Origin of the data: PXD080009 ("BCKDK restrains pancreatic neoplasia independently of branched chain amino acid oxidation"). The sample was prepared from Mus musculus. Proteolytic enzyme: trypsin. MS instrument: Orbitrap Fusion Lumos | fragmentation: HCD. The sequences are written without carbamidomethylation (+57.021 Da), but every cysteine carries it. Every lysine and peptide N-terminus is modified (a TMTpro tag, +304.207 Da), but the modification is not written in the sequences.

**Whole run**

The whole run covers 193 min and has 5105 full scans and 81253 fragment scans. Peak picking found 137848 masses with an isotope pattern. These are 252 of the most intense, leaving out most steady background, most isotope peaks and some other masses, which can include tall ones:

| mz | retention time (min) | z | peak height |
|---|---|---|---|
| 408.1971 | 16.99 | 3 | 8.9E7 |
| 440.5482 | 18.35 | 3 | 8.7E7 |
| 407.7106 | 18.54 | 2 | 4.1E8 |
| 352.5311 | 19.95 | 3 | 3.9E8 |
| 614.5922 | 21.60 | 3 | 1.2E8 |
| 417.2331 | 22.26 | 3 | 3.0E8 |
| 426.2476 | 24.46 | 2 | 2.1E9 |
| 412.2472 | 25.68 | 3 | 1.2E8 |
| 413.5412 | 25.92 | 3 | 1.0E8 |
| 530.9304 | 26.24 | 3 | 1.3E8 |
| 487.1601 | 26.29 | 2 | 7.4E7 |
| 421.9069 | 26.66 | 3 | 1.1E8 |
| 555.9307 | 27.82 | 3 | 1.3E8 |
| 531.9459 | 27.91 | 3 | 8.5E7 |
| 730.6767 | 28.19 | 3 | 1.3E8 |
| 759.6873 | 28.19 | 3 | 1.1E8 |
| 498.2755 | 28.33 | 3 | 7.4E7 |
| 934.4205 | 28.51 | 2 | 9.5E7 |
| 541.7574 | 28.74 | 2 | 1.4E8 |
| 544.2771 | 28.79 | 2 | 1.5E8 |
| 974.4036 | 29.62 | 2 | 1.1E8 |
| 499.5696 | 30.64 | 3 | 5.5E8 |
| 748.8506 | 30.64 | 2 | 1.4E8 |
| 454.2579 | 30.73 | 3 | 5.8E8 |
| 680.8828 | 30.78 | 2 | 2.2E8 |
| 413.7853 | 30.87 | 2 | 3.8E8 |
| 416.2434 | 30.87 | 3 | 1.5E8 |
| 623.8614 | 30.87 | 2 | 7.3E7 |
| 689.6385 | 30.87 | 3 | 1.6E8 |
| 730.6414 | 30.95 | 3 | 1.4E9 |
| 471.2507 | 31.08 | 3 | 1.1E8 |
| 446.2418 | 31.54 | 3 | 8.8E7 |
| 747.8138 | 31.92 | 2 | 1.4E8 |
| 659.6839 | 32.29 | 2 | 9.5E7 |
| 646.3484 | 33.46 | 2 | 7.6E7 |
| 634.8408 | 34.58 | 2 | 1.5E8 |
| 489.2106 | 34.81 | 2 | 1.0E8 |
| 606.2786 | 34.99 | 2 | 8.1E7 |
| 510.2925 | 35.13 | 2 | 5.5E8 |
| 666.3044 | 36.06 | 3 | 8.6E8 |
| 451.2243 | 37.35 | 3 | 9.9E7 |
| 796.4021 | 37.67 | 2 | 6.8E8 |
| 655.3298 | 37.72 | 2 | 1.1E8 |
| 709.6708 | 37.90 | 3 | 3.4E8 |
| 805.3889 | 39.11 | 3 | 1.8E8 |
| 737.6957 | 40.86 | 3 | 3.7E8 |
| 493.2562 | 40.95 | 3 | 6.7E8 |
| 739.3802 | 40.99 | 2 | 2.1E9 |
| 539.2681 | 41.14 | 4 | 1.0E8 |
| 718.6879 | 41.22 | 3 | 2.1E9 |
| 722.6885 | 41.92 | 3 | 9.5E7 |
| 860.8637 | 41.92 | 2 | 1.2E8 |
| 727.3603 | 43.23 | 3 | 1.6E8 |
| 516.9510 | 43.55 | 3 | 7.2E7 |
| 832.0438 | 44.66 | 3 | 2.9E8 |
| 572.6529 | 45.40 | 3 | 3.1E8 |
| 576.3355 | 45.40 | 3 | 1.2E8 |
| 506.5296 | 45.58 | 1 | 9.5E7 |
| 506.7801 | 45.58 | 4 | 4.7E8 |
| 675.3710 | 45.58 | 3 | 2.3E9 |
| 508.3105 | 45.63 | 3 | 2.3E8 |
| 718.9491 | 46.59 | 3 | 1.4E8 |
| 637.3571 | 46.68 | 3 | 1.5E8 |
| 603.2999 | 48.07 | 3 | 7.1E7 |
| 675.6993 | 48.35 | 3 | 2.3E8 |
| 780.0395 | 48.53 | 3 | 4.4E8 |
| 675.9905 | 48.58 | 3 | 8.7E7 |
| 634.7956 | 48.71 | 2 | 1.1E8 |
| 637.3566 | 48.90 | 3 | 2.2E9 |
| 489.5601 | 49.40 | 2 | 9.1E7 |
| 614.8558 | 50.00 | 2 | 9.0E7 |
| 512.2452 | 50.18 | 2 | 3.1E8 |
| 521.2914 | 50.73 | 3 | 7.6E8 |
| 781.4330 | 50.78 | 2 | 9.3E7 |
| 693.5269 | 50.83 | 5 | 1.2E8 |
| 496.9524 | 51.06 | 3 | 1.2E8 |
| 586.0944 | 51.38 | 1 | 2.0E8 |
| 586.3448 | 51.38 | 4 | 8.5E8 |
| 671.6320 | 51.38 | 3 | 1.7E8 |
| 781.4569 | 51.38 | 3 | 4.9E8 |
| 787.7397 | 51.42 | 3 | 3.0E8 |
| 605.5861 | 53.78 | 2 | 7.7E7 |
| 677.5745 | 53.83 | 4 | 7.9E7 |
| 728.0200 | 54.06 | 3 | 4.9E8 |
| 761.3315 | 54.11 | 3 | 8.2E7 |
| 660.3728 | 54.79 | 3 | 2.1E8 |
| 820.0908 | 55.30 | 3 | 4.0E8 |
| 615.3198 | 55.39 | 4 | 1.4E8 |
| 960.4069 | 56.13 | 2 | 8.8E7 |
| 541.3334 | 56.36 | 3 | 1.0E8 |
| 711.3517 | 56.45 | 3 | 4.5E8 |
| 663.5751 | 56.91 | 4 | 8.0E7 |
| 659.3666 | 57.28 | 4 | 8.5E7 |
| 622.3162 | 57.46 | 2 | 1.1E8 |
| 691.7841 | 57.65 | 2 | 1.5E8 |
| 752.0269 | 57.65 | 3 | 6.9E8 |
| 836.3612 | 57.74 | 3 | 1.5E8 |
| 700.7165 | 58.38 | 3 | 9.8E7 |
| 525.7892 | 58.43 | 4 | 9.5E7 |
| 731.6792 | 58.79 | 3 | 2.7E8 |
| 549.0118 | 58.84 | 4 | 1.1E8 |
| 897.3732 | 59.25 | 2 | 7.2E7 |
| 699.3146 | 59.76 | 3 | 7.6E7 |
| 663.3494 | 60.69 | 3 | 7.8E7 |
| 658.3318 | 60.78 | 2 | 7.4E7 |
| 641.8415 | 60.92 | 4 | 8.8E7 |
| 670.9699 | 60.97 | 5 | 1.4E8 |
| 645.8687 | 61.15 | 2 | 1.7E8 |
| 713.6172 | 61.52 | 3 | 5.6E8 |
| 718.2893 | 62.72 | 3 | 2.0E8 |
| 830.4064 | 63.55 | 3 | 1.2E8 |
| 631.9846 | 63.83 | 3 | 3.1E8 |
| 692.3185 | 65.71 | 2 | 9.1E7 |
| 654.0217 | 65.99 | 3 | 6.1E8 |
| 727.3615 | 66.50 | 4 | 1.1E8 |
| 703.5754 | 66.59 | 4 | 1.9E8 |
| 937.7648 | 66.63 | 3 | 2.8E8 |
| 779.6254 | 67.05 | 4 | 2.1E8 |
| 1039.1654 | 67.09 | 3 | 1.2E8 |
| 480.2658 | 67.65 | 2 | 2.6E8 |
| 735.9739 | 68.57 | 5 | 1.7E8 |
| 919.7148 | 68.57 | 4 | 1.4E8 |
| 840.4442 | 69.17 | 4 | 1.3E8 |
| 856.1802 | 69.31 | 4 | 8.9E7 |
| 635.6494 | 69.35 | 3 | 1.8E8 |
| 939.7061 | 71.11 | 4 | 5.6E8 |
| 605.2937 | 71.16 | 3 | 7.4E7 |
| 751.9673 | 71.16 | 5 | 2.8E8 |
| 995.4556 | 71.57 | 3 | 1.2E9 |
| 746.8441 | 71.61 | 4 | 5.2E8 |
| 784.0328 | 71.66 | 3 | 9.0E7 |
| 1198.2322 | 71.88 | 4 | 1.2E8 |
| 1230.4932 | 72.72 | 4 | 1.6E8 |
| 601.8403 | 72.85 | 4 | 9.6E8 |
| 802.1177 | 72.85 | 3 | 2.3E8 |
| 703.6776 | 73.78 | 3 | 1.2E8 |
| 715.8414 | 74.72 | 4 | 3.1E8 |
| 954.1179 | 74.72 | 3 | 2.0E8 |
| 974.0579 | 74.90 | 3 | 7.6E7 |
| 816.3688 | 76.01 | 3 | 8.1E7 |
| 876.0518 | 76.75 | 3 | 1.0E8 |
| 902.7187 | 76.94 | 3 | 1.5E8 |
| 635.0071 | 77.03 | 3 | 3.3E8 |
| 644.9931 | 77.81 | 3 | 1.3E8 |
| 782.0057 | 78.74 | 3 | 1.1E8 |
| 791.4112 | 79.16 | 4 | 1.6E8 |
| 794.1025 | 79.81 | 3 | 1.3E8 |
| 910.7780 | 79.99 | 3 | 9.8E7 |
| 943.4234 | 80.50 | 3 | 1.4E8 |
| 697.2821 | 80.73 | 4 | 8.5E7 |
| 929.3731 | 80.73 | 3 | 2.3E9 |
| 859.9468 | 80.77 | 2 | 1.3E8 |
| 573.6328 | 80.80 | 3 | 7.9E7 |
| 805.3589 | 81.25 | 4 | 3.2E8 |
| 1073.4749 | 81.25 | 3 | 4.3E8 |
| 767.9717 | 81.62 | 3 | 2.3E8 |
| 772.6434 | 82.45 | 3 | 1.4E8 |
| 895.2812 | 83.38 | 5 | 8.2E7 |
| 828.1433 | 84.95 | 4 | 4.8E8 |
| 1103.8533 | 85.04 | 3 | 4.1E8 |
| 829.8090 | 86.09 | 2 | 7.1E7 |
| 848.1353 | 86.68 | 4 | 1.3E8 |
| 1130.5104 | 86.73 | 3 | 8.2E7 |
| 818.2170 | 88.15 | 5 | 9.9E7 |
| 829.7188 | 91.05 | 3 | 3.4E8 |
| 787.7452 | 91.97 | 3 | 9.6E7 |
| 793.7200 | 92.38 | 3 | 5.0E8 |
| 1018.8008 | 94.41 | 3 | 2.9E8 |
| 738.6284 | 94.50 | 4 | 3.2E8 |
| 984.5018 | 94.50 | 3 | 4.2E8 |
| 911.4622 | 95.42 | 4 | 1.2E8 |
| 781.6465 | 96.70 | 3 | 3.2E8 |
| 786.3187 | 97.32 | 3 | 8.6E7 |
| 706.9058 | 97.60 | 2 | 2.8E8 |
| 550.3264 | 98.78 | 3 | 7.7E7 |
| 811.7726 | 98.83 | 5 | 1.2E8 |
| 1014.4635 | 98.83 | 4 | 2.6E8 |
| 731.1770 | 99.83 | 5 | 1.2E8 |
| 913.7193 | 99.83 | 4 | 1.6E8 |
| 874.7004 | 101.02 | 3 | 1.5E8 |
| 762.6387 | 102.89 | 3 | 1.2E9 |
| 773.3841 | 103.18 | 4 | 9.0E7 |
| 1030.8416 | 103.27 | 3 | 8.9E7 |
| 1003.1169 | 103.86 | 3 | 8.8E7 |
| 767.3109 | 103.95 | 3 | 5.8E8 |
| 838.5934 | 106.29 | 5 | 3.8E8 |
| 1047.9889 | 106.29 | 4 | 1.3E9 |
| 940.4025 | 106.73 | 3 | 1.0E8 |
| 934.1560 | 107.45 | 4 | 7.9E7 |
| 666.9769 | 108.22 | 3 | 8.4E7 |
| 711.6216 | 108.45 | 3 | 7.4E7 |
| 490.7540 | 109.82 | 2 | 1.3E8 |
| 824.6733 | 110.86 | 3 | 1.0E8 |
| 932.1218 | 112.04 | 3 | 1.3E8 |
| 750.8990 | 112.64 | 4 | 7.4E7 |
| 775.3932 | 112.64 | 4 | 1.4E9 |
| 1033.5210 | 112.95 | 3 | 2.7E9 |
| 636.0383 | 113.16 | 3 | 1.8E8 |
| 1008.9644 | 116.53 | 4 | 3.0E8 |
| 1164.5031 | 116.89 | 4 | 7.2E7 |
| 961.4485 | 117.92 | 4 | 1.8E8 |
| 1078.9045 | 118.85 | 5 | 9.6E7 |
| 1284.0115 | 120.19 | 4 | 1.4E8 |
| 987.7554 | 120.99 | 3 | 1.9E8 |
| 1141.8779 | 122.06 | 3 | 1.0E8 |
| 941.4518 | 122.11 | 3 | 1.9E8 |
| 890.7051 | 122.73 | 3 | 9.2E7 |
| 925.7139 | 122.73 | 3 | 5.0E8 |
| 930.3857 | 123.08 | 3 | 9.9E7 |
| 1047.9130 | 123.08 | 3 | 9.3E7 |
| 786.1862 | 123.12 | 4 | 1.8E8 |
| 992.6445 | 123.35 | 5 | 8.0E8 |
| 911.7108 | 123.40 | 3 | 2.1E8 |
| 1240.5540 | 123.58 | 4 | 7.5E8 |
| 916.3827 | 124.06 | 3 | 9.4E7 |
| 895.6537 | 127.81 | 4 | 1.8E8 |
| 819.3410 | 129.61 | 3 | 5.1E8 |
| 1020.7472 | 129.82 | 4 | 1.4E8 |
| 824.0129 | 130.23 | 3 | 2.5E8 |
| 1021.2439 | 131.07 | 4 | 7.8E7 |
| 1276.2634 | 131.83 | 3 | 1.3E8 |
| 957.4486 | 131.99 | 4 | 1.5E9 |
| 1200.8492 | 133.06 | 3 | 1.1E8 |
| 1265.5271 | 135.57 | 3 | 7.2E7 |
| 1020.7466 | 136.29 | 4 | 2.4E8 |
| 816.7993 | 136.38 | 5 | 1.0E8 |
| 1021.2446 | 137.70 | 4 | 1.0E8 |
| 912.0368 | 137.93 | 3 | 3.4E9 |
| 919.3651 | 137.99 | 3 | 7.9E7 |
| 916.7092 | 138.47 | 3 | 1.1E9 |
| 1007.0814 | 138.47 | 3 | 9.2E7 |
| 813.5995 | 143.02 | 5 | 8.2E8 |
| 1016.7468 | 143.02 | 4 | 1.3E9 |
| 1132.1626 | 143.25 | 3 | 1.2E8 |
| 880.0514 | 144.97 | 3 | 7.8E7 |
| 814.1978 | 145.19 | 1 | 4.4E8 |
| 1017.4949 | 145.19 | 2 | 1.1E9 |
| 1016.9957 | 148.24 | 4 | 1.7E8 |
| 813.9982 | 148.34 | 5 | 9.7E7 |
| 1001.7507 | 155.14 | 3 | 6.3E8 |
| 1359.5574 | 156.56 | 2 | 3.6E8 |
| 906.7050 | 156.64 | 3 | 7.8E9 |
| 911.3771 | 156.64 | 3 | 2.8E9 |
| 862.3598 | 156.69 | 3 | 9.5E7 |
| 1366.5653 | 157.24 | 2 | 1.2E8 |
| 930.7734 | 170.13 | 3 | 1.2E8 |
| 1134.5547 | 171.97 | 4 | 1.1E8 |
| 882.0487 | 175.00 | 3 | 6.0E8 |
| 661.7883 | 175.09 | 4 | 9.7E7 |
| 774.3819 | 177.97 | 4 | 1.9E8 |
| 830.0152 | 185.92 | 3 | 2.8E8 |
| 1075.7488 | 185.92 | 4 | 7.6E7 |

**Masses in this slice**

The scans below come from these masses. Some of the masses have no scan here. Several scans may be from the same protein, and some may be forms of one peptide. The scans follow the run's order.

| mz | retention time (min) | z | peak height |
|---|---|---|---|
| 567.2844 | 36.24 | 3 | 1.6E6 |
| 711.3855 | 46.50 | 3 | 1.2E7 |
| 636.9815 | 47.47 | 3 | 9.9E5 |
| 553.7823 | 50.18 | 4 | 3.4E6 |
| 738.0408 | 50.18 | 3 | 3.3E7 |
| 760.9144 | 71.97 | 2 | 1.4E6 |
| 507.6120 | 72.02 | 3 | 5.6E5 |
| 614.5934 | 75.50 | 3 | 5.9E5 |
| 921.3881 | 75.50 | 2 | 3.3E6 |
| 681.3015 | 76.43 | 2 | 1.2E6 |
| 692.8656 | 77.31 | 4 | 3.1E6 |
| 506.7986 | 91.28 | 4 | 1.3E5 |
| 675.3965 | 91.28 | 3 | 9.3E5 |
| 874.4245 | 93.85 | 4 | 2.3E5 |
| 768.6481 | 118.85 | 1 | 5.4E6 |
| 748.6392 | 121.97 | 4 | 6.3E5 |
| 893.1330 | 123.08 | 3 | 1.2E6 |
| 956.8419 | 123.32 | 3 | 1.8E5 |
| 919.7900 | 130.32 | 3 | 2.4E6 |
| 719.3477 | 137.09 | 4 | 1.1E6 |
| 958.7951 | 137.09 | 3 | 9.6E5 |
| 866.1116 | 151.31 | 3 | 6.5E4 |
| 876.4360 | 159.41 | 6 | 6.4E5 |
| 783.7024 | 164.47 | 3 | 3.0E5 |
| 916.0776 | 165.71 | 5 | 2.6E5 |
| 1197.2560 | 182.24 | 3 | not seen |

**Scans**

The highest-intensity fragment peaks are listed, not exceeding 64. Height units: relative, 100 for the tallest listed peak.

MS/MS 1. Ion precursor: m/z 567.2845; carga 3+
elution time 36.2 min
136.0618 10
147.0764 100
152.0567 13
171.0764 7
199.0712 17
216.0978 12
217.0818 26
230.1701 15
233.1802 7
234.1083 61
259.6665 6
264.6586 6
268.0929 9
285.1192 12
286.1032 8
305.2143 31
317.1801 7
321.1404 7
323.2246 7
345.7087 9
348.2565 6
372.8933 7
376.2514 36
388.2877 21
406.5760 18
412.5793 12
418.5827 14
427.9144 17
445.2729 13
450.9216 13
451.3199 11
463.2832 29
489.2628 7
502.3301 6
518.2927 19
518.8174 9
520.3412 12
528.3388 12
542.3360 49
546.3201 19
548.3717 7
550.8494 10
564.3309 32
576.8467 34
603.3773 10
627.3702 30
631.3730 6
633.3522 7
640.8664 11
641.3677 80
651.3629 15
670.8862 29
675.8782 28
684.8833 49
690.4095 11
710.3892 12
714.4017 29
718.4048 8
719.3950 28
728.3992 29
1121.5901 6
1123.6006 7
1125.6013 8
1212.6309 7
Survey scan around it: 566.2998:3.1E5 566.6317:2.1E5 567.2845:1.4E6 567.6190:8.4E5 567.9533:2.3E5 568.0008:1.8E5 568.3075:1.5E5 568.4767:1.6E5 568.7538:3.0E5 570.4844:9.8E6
ID: ASTSKS(+79.97)ESSQ [98%]
Fragment ions: 147.08 y_1; 216.10 y_2-H2O; 217.08 y_2-NH3; 234.11 y_2; 305.21 cleaved tag; 321.14 y_3; 348.26 a_1; 376.25 b_1; 445.27 b_2-H2O; 463.28 b_2; 502.33 internal SK-H2O; 520.34 internal SK; 542.34 b_5++; 546.32 b_3-H2O; 564.33 b_3; 576.85 b_6-H3PO4++; 633.35 b_4-H2O; 641.37 b_7-H3PO4++; 651.36 b_4; 684.88 b_8-H3PO4++; 728.40 b_9-H3PO4++

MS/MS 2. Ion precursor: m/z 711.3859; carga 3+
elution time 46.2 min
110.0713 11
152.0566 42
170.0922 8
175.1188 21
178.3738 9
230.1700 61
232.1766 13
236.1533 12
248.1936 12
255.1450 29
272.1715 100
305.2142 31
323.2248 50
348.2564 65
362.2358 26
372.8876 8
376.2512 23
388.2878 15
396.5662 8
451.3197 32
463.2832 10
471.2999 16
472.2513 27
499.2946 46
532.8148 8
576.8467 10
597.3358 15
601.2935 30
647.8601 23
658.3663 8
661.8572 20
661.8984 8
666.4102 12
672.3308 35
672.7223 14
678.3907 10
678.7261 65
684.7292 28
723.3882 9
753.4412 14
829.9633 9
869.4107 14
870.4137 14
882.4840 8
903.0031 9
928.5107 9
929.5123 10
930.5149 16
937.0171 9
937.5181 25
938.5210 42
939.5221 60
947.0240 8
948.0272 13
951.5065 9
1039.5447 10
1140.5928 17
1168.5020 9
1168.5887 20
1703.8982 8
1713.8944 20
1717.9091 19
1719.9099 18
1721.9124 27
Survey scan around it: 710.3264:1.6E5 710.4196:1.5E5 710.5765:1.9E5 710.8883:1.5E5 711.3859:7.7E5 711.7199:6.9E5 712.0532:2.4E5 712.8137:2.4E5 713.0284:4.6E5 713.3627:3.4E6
Compared with scan 1, the neutral mass is about 432.30 Da heavier. Recurring here: that scan's b_1 and b_2. Shifted by that mass: scan 1's y_2 to 666.41 (y_3 here), y_3 to 753.44 (y_4 here).
ID: ASTSKS(+79.97)ESSQK [55%]; AST(+79.97)SKSESSQK [25%]; ASTS(+79.97)KSESSQK [20%]
Fragment ions, taking the likeliest candidate: 305.21 cleaved tag; 348.26 a_1; 376.25 b_1; 451.32 y_1; 463.28 b_2; 576.85 b_6-H3PO4++; 666.41 y_3; 678.73 precursor-H3PO4+++; 753.44 y_4; 829.96 y_10-H3PO4++; 882.48 y_5; 951.51 y_6-H3PO4

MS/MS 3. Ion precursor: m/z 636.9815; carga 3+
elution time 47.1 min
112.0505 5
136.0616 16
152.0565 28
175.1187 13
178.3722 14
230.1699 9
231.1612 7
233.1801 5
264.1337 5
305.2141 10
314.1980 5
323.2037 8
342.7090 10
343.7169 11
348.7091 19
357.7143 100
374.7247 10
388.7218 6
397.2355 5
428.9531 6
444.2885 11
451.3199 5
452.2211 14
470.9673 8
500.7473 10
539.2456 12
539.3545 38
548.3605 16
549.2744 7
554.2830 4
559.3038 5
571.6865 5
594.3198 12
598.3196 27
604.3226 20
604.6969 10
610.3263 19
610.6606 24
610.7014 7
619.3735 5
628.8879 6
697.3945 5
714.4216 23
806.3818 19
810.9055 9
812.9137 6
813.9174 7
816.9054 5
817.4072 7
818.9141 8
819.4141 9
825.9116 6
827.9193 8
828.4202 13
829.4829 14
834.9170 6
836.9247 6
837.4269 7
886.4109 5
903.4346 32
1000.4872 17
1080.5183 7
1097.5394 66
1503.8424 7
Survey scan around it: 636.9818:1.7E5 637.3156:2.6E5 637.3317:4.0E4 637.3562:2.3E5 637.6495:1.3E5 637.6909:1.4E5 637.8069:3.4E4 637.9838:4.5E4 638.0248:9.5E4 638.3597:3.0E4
ID: RPSS(+79.97)PPPPSCSSLR [90%]; RPS(+79.97)SPPPPSCSSLR [5%]
Fragment ions, taking the likeliest candidate: 175.12 y_1; 231.16 b_1++; 305.21 cleaved tag; 314.20 b_3-H2O++; 323.20 b_3++; 357.71 b_4-H3PO4++; 452.22 y_8++; 500.75 y_9++; 549.27 y_10++; 604.32 precursor-H3PO4+++; 714.42 b_4-H3PO4; 806.38 y_7; 886.41 y_8-NH3; 903.43 y_8; 1000.49 y_9; 1080.52 y_10-NH3; 1097.54 y_10

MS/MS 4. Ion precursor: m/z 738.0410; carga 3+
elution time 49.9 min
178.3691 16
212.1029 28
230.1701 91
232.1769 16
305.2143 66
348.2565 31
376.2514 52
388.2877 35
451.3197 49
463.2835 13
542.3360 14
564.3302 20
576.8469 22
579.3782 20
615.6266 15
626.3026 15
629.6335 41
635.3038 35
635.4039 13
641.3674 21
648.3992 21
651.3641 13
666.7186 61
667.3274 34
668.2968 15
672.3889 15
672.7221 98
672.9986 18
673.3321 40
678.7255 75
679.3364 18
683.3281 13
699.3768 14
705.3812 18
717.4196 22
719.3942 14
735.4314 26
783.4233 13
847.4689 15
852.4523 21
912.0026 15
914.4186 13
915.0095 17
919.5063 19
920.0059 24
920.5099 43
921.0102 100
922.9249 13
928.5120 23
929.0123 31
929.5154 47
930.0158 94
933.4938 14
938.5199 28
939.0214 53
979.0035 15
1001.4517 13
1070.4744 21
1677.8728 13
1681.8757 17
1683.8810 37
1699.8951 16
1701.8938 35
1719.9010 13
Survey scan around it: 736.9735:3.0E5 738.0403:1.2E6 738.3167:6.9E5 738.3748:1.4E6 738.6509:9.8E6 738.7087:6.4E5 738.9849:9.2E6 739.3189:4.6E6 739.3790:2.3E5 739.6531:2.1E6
Relative to scan 1, this peptide measures about 512.27 Da heavier. Shared peaks include scan 1's b_1, b_2, b_3, b_4 and b_5++.
ID: ASTSKS(+79.97)ESS(+79.97)QK [85%]; ASTSKS(+79.97)ES(+79.97)SQK [10%]
Fragment ions, taking the likeliest candidate: 305.21 cleaved tag; 348.26 a_1; 376.25 b_1; 451.32 y_1; 463.28 b_2; 542.34 b_5++; 564.33 b_3; 576.85 b_6-H3PO4++; 579.38 y_2; 641.37 b_7-H3PO4++; 648.40 y_3-H3PO4; 651.36 b_4; 705.38 precursor-H3PO4+++; 735.43 y_4-H3PO4

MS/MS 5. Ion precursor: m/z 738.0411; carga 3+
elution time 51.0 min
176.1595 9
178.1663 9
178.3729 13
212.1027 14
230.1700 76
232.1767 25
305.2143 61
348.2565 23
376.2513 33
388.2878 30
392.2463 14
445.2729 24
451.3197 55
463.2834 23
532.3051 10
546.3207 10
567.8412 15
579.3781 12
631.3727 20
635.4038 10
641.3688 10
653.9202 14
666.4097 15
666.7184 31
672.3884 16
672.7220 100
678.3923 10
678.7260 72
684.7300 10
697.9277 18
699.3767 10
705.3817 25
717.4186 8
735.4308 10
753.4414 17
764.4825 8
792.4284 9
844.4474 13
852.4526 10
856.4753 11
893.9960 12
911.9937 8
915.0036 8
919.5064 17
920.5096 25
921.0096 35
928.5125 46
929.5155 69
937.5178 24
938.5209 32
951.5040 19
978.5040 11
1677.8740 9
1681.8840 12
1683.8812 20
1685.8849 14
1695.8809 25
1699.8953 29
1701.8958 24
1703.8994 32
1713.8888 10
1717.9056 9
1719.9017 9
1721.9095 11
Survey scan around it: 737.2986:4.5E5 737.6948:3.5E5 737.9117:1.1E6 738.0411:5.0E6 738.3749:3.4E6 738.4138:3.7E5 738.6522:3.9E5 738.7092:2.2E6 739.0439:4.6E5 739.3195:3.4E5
ID: AST(+79.97)SKSES(+79.97)SQK [30%]; ASTS(+79.97)KSES(+79.97)SQK [25%]; AST(+79.97)SKS(+79.97)ESSQK [15%]; ASTS(+79.97)KS(+79.97)ESSQK [10%]
Fragment ions, taking the likeliest candidate: 305.21 cleaved tag; 348.26 a_1; 376.25 b_1; 445.27 b_2-H2O; 451.32 y_1; 463.28 b_2; 546.32 b_3-H3PO4; 579.38 y_2; 641.37 b_7-H3PO4++; 666.41 y_3; 705.38 precursor-H3PO4+++; 735.43 y_4-H3PO4; 951.50 y_6-H3PO4

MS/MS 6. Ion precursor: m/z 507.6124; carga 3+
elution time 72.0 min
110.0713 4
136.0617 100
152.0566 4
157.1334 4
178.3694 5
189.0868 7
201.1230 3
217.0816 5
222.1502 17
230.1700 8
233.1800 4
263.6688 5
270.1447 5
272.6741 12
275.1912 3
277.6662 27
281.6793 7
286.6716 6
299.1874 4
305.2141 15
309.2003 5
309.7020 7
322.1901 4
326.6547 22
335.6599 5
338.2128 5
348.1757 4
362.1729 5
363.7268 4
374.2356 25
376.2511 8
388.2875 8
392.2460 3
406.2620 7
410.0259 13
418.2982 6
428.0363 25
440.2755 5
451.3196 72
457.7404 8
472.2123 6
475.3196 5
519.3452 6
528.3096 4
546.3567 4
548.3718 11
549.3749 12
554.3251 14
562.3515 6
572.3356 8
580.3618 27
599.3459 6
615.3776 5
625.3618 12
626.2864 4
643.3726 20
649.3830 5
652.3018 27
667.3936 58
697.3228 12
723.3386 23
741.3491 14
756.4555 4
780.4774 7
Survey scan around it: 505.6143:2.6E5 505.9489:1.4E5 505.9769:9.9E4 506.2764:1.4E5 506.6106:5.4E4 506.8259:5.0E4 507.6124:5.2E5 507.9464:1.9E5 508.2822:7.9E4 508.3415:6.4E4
ID: S(+79.97)PTALSEK [99%]
Fragment ions: 270.14 internal PTA; 281.68 y_2-H2O++; 305.21 cleaved tag; 451.32 y_1; 472.21 b_1; 562.35 y_2-H2O; 572.34 b_3-H3PO4; 580.36 y_2; 643.37 b_4-H3PO4; 649.38 y_3-H2O; 652.30 b_3-H2O; 667.39 y_3; 723.34 b_4-H2O; 741.35 b_4; 756.46 b_5-H3PO4; 780.48 y_4

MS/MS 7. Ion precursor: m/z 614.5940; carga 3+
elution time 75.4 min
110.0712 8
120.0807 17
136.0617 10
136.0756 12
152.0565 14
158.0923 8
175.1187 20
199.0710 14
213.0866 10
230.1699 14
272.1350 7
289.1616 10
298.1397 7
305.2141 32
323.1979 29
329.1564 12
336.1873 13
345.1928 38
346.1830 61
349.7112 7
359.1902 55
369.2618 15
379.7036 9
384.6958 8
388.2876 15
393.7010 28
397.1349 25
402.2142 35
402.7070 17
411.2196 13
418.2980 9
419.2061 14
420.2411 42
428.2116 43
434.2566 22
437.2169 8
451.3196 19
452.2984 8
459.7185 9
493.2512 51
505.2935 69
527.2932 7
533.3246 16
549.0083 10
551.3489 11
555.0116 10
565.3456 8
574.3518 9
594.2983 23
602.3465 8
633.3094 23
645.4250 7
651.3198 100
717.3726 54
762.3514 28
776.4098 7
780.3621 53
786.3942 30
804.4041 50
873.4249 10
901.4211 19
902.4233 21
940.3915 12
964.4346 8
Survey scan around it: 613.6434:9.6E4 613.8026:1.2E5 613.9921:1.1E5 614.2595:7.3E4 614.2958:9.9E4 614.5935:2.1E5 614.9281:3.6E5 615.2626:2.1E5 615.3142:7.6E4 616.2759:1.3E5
ID: DLS(+79.97)DSCEGTFGGGR [95%]
Fragment ions: 120.08 F immonium; 158.09 y_1-NH3; 175.12 y_1; 272.14 y_3-NH3; 289.16 y_3; 305.21 cleaved tag; 329.16 y_4-NH3; 346.18 y_4; 420.24 b_1; 493.25 y_5; 533.32 b_2; 594.30 y_6; 602.35 b_3-H3PO4; 633.31 y_7-H2O; 651.32 y_7; 717.37 b_4-H3PO4; 762.35 y_8-H2O; 780.36 y_8; 804.40 b_5-H3PO4; 940.39 y_9; 964.43 b_6-H3PO4

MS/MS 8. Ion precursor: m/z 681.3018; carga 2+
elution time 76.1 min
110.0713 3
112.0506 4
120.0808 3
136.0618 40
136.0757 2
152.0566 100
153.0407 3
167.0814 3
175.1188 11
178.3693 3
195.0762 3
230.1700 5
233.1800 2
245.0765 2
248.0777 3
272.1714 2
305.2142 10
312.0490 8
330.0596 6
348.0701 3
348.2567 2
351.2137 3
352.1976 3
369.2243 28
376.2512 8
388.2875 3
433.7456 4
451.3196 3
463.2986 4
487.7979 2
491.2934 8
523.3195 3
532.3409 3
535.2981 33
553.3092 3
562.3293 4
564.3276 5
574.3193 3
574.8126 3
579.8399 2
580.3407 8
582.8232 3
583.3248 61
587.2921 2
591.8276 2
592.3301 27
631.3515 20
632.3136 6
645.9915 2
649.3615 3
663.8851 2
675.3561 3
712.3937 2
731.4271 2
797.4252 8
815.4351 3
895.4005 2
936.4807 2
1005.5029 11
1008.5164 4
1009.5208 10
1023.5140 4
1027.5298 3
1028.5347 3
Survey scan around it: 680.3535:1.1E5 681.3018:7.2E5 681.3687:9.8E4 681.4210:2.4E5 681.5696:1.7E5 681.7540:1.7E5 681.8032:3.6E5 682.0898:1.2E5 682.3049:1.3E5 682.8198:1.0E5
ID: WAS(+79.97)PS(+79.97)PPR [99%]
Fragment ions: 175.12 y_1; 272.17 y_2; 305.21 cleaved tag; 351.21 y_3-H2O; 352.20 y_3-NH3; 369.22 y_3; 463.30 a_1; 491.29 b_1; 535.30 y_5-H3PO4; 562.33 b_2; 631.35 b_3-H3PO4; 632.31 precursor-H3PO4++; 895.40 b_5-H3PO4

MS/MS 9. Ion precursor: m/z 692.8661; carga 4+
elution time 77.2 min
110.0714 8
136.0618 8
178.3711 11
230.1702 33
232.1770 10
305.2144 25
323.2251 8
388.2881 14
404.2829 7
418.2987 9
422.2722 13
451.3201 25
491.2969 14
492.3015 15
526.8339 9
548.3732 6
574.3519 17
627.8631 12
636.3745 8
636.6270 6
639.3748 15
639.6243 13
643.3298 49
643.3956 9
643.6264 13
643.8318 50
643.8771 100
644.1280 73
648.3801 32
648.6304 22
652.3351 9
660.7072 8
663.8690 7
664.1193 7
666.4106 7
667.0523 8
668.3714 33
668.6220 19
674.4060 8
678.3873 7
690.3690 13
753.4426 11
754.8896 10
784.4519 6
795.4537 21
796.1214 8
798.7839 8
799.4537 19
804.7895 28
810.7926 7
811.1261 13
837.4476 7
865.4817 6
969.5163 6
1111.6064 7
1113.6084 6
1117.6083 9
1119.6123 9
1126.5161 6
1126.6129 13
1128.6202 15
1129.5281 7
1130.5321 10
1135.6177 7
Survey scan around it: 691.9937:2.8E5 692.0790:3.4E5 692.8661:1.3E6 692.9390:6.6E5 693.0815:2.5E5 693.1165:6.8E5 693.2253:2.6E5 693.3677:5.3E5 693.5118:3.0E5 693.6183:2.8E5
ID: LSS(+79.97)LRAS(+79.97)TSKSESSQK [40%]; LS(+79.97)SLRAS(+79.97)TSKSESSQK [25%]; LSS(+79.97)LRASTS(+79.97)KSESSQK [10%]; LS(+79.97)SLRASTS(+79.97)KSESSQK [5%]
Fragment ions, taking the likeliest candidate: 305.21 cleaved tag; 418.30 b_1; 422.27 b_5-H3PO4++; 451.32 y_1; 574.35 b_3-H3PO4; 666.41 y_3; 668.37 precursor-H3PO4++++; 668.62 precursor-H3PO4++++ M+1; 753.44 y_4; 795.45 y_9++; 865.48 y_11-H3PO4++; 969.52 y_6

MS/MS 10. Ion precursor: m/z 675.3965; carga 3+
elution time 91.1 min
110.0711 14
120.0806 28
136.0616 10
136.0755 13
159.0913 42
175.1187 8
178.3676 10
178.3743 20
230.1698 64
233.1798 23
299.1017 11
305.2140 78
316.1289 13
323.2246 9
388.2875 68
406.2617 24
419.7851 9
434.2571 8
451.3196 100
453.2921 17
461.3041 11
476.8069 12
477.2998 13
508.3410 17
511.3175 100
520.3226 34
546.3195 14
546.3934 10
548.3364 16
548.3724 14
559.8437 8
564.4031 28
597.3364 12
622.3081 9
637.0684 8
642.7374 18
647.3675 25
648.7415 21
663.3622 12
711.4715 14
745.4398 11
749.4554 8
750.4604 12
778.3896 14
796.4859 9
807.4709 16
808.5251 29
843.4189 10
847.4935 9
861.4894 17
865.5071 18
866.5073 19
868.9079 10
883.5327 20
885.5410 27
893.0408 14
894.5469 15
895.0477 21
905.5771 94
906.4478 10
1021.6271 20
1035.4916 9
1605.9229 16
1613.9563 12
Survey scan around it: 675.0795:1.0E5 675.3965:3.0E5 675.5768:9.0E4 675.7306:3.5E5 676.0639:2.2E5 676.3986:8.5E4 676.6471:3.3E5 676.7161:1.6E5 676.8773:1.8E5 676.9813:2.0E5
ID: TKNS(+79.97)PPFLK [99%]
Fragment ions: 120.08 F immonium; 305.21 cleaved tag; 406.26 b_1; 419.79 b_2++; 451.32 y_1; 453.29 y_5++; 476.81 b_3++; 511.32 b_4-H3PO4++; 546.39 y_2-H2O; 559.84 b_5-H3PO4++; 564.40 y_2; 642.74 precursor-H3PO4+++; 711.47 y_3; 808.53 y_4; 905.58 y_5; 1021.63 b_4-H3PO4

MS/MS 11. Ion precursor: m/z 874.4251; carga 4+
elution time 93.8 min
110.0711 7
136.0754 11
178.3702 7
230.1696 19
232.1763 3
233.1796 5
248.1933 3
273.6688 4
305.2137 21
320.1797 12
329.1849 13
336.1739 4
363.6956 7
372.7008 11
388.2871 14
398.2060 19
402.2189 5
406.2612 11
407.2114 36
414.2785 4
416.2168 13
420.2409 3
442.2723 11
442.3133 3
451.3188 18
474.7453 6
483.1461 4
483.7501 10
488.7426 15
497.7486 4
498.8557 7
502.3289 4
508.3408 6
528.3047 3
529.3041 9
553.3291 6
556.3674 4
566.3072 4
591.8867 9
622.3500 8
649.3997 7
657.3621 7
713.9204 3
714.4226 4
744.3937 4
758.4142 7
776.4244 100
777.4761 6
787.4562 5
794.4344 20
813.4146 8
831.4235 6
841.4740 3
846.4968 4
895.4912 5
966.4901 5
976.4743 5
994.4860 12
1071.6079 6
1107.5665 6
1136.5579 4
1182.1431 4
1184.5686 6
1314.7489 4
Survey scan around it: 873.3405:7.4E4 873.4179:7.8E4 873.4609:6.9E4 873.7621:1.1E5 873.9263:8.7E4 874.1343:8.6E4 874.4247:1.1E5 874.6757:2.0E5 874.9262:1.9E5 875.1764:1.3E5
ID: HSQSSYISS(+79.97)DNDSEFEDADIKK [45%]; HSQSSYIS(+79.97)SDNDSEFEDADIKK [45%]; HSQSSYISSDNDS(+79.97)EFEDADIKK [5%]
Fragment ions, taking the likeliest candidate: 110.07 H immonium; 136.08 Y immonium; 305.21 cleaved tag; 320.18 b_3-H2O++; 329.18 b_3++; 363.70 b_4-H2O++; 372.70 b_4++; 407.21 b_5-H2O++; 414.28 a_1; 416.22 b_5++; 442.27 b_1; 442.31 y_2++; 451.32 y_1; 483.15 internal ISS(+79.97)D; 488.74 b_6-H2O++; 497.75 b_6++; 498.86 y_3++; 529.30 b_2; 556.37 y_4++; 591.89 y_5++; 649.40 y_6++; 657.36 b_3; 713.92 y_7++; 714.42 y_7++ M+1; 744.39 b_4; 787.46 y_8++; 813.41 b_5-H2O; 831.42 b_5; 895.49 y_10++; 966.49 a_6; 976.47 b_6-H2O; 994.49 b_6; 1107.57 b_7

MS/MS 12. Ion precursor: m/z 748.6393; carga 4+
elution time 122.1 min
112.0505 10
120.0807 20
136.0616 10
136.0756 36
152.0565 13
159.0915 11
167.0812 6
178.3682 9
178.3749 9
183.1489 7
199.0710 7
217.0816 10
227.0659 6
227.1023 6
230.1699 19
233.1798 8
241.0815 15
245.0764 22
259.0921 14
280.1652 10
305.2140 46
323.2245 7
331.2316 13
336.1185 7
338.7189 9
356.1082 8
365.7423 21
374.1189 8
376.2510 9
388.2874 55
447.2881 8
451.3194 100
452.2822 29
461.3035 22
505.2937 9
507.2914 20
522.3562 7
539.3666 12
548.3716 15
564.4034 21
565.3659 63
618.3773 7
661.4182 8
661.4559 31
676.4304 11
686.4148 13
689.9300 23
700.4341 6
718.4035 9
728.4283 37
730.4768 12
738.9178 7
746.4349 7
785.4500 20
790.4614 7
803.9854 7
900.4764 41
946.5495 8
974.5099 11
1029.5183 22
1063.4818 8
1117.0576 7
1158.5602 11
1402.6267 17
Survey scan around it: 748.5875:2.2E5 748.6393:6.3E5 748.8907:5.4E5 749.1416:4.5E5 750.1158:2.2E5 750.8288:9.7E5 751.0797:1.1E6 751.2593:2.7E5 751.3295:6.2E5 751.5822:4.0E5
ID: FLYGDEEEDIKSES(+79.97)PLK [99%]
Fragment ions: 120.08 F immonium; 136.08 Y immonium; 199.07 internal SE-H2O; 217.08 internal SE; 227.07 internal DE-H2O; 241.08 internal EE-H2O; 245.08 internal DE; 259.09 internal EE; 305.21 cleaved tag; 331.23 y_3++; 336.12 internal YGD; 356.11 internal DEE-H2O; 365.74 y_4-H3PO4++; 374.12 internal DEE; 451.32 y_1; 452.28 b_1; 564.40 y_2; 565.37 b_2; 661.42 internal DIK; 661.46 y_3; 689.93 y_7-H3PO4++; 700.43 a_3; 728.43 b_3; 730.48 y_4-H3PO4; 738.92 y_7++; 785.45 b_4; 790.46 internal EDIK; 803.99 y_9-H3PO4++; 900.48 b_5; 946.55 y_6-H3PO4; 974.51 b_11++; 1029.52 b_6; 1117.06 b_14-H3PO4++; 1158.56 b_7; 1402.63 b_9

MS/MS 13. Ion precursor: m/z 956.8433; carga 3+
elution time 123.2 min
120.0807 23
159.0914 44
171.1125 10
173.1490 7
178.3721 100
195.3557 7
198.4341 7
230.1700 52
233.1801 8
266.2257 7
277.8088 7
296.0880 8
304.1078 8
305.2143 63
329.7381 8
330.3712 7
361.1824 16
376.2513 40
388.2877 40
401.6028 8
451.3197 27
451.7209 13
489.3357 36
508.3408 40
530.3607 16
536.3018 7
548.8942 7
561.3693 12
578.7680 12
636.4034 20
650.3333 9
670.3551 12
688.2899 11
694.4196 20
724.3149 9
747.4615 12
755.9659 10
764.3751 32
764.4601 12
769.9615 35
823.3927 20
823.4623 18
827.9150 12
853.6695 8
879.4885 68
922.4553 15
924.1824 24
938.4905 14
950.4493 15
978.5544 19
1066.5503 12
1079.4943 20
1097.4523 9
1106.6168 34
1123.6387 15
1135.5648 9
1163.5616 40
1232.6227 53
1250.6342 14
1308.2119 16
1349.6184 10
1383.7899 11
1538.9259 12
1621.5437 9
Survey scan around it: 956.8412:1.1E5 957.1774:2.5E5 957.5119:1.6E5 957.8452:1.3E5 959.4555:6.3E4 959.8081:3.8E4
ID: ALFQDVQKPS(+79.97)QDEWGK [99%]
Fragment ions: 120.08 F immonium; 159.09 W immonium; 305.21 cleaved tag; 376.25 b_1; 451.32 y_1; 489.34 b_2; 508.34 y_2; 530.36 internal KP; 561.37 internal QK; 636.40 b_3; 694.42 y_3; 764.46 b_4; 769.96 b_8++; 823.46 y_4; 879.49 b_5; 924.18 precursor-H3PO4+++; 938.49 y_5; 978.55 b_6; 1066.55 y_6; 1106.62 b_7; 1135.56 y_7-H3PO4; 1232.62 y_8-H3PO4; 1538.93 b_8

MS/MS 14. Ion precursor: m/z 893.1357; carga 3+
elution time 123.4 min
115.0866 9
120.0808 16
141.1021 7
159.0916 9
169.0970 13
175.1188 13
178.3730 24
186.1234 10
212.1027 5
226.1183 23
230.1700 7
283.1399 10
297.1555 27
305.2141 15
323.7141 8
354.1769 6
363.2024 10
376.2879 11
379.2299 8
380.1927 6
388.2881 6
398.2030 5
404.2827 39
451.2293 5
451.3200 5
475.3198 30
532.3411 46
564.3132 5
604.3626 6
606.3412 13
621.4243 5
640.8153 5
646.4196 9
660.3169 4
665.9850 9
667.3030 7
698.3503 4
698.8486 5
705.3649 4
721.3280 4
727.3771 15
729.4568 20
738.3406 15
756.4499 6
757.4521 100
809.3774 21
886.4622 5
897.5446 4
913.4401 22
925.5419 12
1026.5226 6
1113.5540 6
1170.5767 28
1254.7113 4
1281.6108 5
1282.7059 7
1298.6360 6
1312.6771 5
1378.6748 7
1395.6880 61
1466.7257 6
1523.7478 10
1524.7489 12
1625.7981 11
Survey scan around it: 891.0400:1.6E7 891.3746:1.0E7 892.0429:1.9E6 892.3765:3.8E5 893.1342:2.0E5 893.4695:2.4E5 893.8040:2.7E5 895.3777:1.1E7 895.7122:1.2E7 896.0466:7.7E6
ID: VAGPQPAQTGAPQGSLGEYLFER [99%]
Fragment ions: 120.08 F immonium; 141.10 internal PA-CO; 169.10 internal PA; 175.12 y_1; 226.12 y_3++; 283.14 internal GPQ; 297.16 internal QPA; 305.21 cleaved tag; 354.18 internal AGPQ; 376.29 a_1; 380.19 internal GPQP; 398.20 internal PAQT; 404.28 b_1; 451.23 y_3; 475.32 b_2; 532.34 b_3; 564.31 y_4; 640.82 y_11-H2O++; 698.35 y_12++; 698.85 y_12++ M+1; 727.38 y_5; 729.46 a_5; 757.45 b_5; 897.54 a_7; 913.44 y_7; 925.54 b_7; 1026.52 y_8; 1113.55 y_9; 1170.58 y_10; 1254.71 a_11; 1281.61 y_11-NH3; 1282.71 b_11; 1298.64 y_11; 1395.69 y_12; 1466.73 y_13; 1523.75 y_14; 1524.75 y_14 M+1

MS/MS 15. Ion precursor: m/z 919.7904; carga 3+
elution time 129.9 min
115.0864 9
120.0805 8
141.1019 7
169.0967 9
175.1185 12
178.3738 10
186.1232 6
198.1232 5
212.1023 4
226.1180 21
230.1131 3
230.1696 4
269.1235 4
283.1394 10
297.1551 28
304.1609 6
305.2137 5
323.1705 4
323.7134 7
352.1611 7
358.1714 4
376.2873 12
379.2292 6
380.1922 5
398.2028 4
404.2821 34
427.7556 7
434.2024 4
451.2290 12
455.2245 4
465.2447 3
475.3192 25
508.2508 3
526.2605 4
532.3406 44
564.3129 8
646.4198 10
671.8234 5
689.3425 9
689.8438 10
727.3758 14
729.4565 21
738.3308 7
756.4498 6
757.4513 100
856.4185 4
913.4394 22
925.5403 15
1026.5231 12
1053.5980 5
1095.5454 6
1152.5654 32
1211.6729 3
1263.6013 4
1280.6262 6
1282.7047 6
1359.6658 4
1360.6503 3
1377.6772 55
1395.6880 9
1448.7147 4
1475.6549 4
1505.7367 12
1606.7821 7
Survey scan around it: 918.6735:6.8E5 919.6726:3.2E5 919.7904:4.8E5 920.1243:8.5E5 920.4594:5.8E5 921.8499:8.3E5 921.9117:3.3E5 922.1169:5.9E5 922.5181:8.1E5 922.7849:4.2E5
Against scan 14, the neutral mass is about 79.96 Da heavier. Recurring here: that scan's b_11, y_1, y_3, y_3++, y_4, y_5, y_7 and y_8. Moved by the same mass, divided by the ion's charge: that scan's y_12 to 1475.65, y_12++ to 738.33.
ID: VAGPQPAQTGAPQGS(+79.97)LGEYLFER [99%]
Fragment ions: 120.08 F immonium; 141.10 internal PA-CO; 169.10 internal PA; 175.12 y_1; 212.10 internal QT-H2O; 226.12 y_3++; 230.11 internal QT; 283.14 internal GPQ; 297.16 internal QPA; 304.16 y_2; 305.21 cleaved tag; 323.17 internal PQP; 358.17 internal AQTG; 376.29 a_1; 380.19 internal GPQP; 398.20 internal PAQT; 404.28 b_1; 434.20 y_3-NH3; 451.23 y_3; 455.22 internal PAQTG; 475.32 b_2; 526.26 internal PAQTGA; 532.34 b_3; 564.31 y_4; 689.34 y_12-H3PO4++; 689.84 y_12-H3PO4++ M+1; 727.38 y_5; 729.46 a_5; 738.33 y_12++; 757.45 b_5; 856.42 y_6; 913.44 y_7; 925.54 b_7; 1026.52 y_8; 1053.60 b_8; 1095.55 y_9-H3PO4; 1152.57 y_10-H3PO4; 1211.67 b_10; 1280.63 y_11-H3PO4; 1282.70 b_11; 1377.68 y_12-H3PO4; 1448.71 y_13-H3PO4; 1475.65 y_12; 1505.74 y_14-H3PO4; 1606.78 y_15-H3PO4

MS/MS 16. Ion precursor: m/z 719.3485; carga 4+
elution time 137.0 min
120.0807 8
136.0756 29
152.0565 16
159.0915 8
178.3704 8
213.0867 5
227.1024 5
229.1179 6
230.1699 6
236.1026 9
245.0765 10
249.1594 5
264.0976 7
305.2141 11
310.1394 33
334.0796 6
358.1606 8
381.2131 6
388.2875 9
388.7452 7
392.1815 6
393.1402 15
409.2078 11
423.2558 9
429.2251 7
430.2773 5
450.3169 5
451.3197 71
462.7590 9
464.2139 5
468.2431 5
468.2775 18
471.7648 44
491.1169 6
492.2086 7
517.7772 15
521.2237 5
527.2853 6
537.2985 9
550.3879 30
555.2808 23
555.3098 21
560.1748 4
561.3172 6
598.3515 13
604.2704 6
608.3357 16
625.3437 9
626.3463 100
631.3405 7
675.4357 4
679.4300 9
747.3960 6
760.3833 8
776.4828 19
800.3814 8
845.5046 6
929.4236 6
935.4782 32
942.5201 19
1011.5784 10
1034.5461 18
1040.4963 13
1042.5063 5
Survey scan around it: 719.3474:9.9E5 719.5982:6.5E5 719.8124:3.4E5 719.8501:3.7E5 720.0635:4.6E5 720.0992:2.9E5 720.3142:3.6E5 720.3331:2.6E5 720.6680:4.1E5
ID: YSAPPDVYLDEIPS(+79.97)S(+79.97)PEVK [99%]
Fragment ions: 136.08 Y immonium; 213.09 internal PD; 227.10 internal PE; 229.12 internal LD; 245.08 internal DE; 305.21 cleaved tag; 310.14 internal PPD; 358.16 internal LDE; 388.75 y_4++; 392.18 internal YLD; 409.21 internal PPDV; 423.26 y_5-H3PO4++; 451.32 y_1; 468.28 b_1; 521.22 internal YLDE; 537.30 b_2-H2O; 550.39 y_2; 555.28 y_7-H3PO4++; 555.31 b_2; 598.35 a_3; 604.27 y_7++; 608.34 b_3-H2O; 626.35 b_3; 679.43 y_3; 776.48 y_4; 845.50 y_5-H3PO4; 935.48 b_6; 1034.55 b_7

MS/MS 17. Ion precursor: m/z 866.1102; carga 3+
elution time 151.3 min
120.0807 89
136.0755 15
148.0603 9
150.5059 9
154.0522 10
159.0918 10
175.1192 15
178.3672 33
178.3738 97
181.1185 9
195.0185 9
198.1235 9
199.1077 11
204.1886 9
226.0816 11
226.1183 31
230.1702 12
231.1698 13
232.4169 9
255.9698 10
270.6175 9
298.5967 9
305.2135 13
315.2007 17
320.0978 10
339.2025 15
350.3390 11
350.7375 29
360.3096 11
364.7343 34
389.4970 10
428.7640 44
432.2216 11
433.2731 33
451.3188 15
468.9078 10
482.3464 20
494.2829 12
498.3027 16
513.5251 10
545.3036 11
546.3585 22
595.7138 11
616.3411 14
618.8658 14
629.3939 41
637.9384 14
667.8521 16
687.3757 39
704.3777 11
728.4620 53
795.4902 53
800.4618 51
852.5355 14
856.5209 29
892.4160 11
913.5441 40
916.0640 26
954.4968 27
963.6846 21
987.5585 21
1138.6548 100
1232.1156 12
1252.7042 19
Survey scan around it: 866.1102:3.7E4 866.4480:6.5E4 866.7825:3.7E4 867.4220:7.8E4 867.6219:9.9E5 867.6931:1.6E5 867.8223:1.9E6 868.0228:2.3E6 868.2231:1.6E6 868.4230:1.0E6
ID: QLT(+79.97)VQMMQNPQILAALQER [90%]
Fragment ions: 175.12 y_1; 305.21 cleaved tag; 339.20 internal PQI; 432.22 y_3; 433.27 b_1; 545.30 y_4; 546.36 b_2; 616.34 y_5; 629.39 b_3-H3PO4; 687.38 y_6; 728.46 b_4-H3PO4; 800.46 y_7; 856.52 b_5-H3PO4; 913.54 y_8; 954.50 b_5; 987.56 b_6-H3PO4; 1138.65 y_10; 1252.70 y_11

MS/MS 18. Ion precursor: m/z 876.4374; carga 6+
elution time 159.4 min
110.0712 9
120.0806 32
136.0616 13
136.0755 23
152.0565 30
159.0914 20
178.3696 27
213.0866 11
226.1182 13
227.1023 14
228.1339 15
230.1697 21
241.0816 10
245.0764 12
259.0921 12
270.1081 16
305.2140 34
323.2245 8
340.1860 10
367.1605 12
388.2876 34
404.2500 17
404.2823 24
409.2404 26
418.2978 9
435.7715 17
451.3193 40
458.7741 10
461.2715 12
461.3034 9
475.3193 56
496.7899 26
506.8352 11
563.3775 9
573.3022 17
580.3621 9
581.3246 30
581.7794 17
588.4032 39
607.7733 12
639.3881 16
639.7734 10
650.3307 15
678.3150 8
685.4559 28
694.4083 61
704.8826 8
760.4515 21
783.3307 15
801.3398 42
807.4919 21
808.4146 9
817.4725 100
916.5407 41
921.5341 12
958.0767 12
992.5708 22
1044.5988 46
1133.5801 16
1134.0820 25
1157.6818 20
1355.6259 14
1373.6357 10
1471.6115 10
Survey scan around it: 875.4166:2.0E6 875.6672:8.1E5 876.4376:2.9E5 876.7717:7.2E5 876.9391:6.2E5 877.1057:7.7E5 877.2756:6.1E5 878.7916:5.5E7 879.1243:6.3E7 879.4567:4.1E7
ID: FEIINAIYEPTEEECEWKPDEEDEVS(+79.97)EELKEK [70%]; FEIINAIY(+79.97)EPTEEECEWKPDEEDEVSEELKEK [10%]; FEIINAIYEPT(+79.97)EEECEWKPDEEDEVSEELKEK [10%]
Fragment ions, taking the likeliest candidate: 120.08 F immonium; 136.08 Y immonium; 159.09 W immonium; 305.21 cleaved tag; 451.32 y_1; 506.84 y_3++; 563.38 y_4++; 580.36 y_2; 581.32 b_2; 694.41 b_3; 807.49 b_4; 921.53 b_5; 992.57 b_6; 1133.58 y_14-H3PO4++; 1134.08 y_14-H3PO4++ M+1

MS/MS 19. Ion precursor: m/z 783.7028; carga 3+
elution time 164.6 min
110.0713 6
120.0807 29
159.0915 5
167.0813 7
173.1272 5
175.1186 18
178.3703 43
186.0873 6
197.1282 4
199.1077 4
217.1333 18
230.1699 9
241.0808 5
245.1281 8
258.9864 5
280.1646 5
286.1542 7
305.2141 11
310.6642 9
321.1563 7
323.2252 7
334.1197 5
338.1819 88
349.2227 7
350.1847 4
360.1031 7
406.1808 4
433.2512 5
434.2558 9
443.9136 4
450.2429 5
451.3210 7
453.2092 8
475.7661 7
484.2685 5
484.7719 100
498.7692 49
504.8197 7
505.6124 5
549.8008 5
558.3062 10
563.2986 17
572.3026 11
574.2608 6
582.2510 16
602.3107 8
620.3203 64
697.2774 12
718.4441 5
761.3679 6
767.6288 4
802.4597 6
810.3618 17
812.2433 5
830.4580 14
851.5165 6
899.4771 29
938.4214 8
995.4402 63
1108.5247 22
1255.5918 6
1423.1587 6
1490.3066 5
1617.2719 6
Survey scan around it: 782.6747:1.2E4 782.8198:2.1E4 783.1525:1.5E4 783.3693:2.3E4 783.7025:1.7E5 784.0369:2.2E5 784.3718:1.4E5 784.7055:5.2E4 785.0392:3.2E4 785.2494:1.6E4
ID: EEGPLS(+79.97)PFLGQLDEDYR [99%]
Fragment ions: 120.08 F immonium; 175.12 y_1; 186.09 internal GQ; 217.13 internal PF-CO; 245.13 internal PF; 305.21 cleaved tag; 321.16 y_2-NH3; 338.18 y_2; 360.10 internal DED; 434.26 b_1; 453.21 y_3; 563.30 b_2; 582.25 y_4; 602.31 b_3-H2O; 620.32 b_3; 697.28 y_5; 802.46 a_5; 810.36 y_6; 830.46 b_5; 899.48 b_6-H3PO4; 938.42 y_7; 995.44 y_8; 1108.52 y_9; 1255.59 y_10

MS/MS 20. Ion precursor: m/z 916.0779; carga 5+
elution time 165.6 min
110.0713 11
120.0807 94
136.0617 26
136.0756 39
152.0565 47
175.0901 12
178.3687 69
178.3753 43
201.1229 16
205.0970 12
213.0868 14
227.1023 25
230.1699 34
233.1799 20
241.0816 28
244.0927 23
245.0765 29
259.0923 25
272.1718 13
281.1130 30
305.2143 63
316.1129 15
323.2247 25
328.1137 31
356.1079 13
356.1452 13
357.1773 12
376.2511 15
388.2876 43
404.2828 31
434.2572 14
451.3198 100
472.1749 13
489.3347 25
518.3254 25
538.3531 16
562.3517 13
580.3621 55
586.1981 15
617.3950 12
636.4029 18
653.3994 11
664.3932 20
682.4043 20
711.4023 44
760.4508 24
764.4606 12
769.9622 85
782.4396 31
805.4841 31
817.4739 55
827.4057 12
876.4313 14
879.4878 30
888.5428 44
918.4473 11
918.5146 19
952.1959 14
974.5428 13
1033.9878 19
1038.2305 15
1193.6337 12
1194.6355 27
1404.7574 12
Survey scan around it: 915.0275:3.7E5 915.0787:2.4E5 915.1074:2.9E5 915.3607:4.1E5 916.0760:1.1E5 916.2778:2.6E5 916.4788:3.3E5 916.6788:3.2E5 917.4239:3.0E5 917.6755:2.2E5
Compared with scan 13, the neutral mass is about 1707.85 Da heavier. The peaks in common include that scan's b_1, b_2, b_3, b_4, b_5, b_8++ and y_1.
ID: ALFQDVQKPS(+79.97)QDEWGKTQEAMEAALAMEK [85%]
Fragment ions: 120.08 F immonium; 305.21 cleaved tag; 376.25 b_1; 451.32 y_1; 489.33 b_2; 562.35 y_2-H2O; 580.36 y_2; 636.40 b_3; 711.40 y_3; 764.46 b_4; 769.96 b_8++; 782.44 y_4; 879.49 b_5; 974.54 b_12-H3PO4++

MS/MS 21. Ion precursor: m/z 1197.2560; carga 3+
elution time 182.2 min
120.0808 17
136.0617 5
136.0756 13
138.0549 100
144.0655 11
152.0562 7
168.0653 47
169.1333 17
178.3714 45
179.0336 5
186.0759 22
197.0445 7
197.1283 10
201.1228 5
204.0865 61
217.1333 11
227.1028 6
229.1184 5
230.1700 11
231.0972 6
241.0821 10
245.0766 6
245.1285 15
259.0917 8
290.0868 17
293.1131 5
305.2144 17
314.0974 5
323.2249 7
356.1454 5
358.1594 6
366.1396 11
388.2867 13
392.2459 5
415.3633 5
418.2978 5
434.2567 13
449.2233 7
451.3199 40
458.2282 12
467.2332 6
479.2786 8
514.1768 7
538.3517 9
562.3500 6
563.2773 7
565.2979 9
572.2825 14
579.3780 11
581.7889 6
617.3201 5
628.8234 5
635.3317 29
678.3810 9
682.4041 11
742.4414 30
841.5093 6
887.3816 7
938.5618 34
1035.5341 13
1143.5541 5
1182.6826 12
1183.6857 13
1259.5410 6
ID: SSSS(+79.97)PGGSLDLVSALEDYEEPFPVYQK [70%]; SSS(+79.97)SPGGSLDLVSALEDYEEPFPVYQK [20%]
Fragment ions, taking the likeliest candidate: 120.08 F immonium; 136.08 Y immonium; 305.21 cleaved tag; 356.15 internal EEP; 358.16 internal LED; 392.25 b_1; 451.32 y_1; 479.28 b_2; 562.35 y_2-NH3; 579.38 y_2; 635.33 b_4-H3PO4; 742.44 y_3; 841.51 y_4; 887.38 b_6; 938.56 y_5; 1182.68 y_7; 1183.69 y_7 M+1; 1259.54 b_10

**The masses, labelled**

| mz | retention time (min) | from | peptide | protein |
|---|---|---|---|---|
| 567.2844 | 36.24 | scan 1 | ASTSKS(+79.97)ESSQ | Rps6 |
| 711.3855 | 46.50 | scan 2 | ASTSKS(+79.97)ESSQK (site uncertain) | Rps6 |
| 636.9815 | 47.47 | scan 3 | RPSS(+79.97)PPPPSCSSLR (site uncertain) | Znf318 |
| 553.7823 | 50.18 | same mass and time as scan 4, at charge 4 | ASTSKS(+79.97)ESS(+79.97)QK (site uncertain) | Rps6 |
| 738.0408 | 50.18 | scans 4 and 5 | ASTSKS(+79.97)ESS(+79.97)QK (site uncertain) | Rps6 |
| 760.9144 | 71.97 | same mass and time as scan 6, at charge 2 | S(+79.97)PTALSEK | Znf318 |
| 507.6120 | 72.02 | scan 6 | S(+79.97)PTALSEK | Znf318 |
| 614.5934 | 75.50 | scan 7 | DLS(+79.97)DSCEGTFGGGR | Wnk2 |
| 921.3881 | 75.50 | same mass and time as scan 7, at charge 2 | DLS(+79.97)DSCEGTFGGGR | Wnk2 |
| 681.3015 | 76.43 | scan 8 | WAS(+79.97)PS(+79.97)PPR | Znf318 |
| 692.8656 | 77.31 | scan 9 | LSS(+79.97)LRAS(+79.97)TSKSESSQK (only a guess) | Rps6, if the peptide is right |
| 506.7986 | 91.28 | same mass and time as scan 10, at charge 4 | TKNS(+79.97)PPFLK | Znf318 |
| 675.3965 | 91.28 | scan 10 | TKNS(+79.97)PPFLK | Znf318 |
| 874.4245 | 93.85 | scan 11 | HSQSSYISS(+79.97)DNDSEFEDADIKK (site uncertain) | Wnk2 |
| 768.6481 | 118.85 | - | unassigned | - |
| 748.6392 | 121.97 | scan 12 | FLYGDEEEDIKSES(+79.97)PLK | Znf318 |
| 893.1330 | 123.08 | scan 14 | VAGPQPAQTGAPQGSLGEYLFER | Ftl1 |
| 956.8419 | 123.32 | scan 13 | ALFQDVQKPS(+79.97)QDEWGK | Ftl1 |
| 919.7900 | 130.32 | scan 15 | VAGPQPAQTGAPQGS(+79.97)LGEYLFER | Ftl1 |
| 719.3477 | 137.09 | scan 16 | YSAPPDVYLDEIPS(+79.97)S(+79.97)PEVK | Wnk2 |
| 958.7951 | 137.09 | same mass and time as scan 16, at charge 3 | YSAPPDVYLDEIPS(+79.97)S(+79.97)PEVK | Wnk2 |
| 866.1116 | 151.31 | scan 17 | QLT(+79.97)VQMMQNPQILAALQER | Nap1l1 |
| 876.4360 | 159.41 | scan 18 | FEIINAIYEPTEEECEWKPDEEDEVS(+79.97)EELKEK (site uncertain) | Nap1l1 |
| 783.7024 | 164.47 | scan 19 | EEGPLS(+79.97)PFLGQLDEDYR | Znf318 |
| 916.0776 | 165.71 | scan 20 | ALFQDVQKPS(+79.97)QDEWGKTQEAMEAALAMEK | Ftl1 |
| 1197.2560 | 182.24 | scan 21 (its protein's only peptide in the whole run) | SSSS(+79.97)PGGSLDLVSALEDYEEPFPVYQK (site uncertain) | Iqcj-Schip1 (or a close relative) (rests on one peptide) |

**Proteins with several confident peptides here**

- Scans 1, 2, 4 and 5: 2 peptides of Small ribosomal subunit protein eS6 (Rps6, P62754). These scans cover residues 239-249 of its 249 residues. Scan 9 may belong here too.
- Scans 3, 6, 8, 10, 12 and 19: 6 peptides of Zinc finger protein 318 (Znf318, Q99PP2). These scans cover residues 38-51, 67-74, 241-257, 567-583, 729-737 and 1988-1995 of its 2237 residues.
- Scans 7, 11 and 16: 3 peptides of Serine/threonine-protein kinase WNK2 (Wnk2, Q3UH66). These scans cover residues 1096-1109, 1712-1730 and 1819-1840 of its 2149 residues.
- Scans 13, 14, 15 and 20: 3 peptides of Ferritin light chain 1 (Ftl1, P29391). These scans cover residues 77-105 and 155-177 of its 183 residues.
- Scans 17 and 18: 2 peptides of Nucleosome assembly protein 1-like 1 (Nap1l1, P28656). These scans cover residues 37-55 and 118-149 of its 391 residues.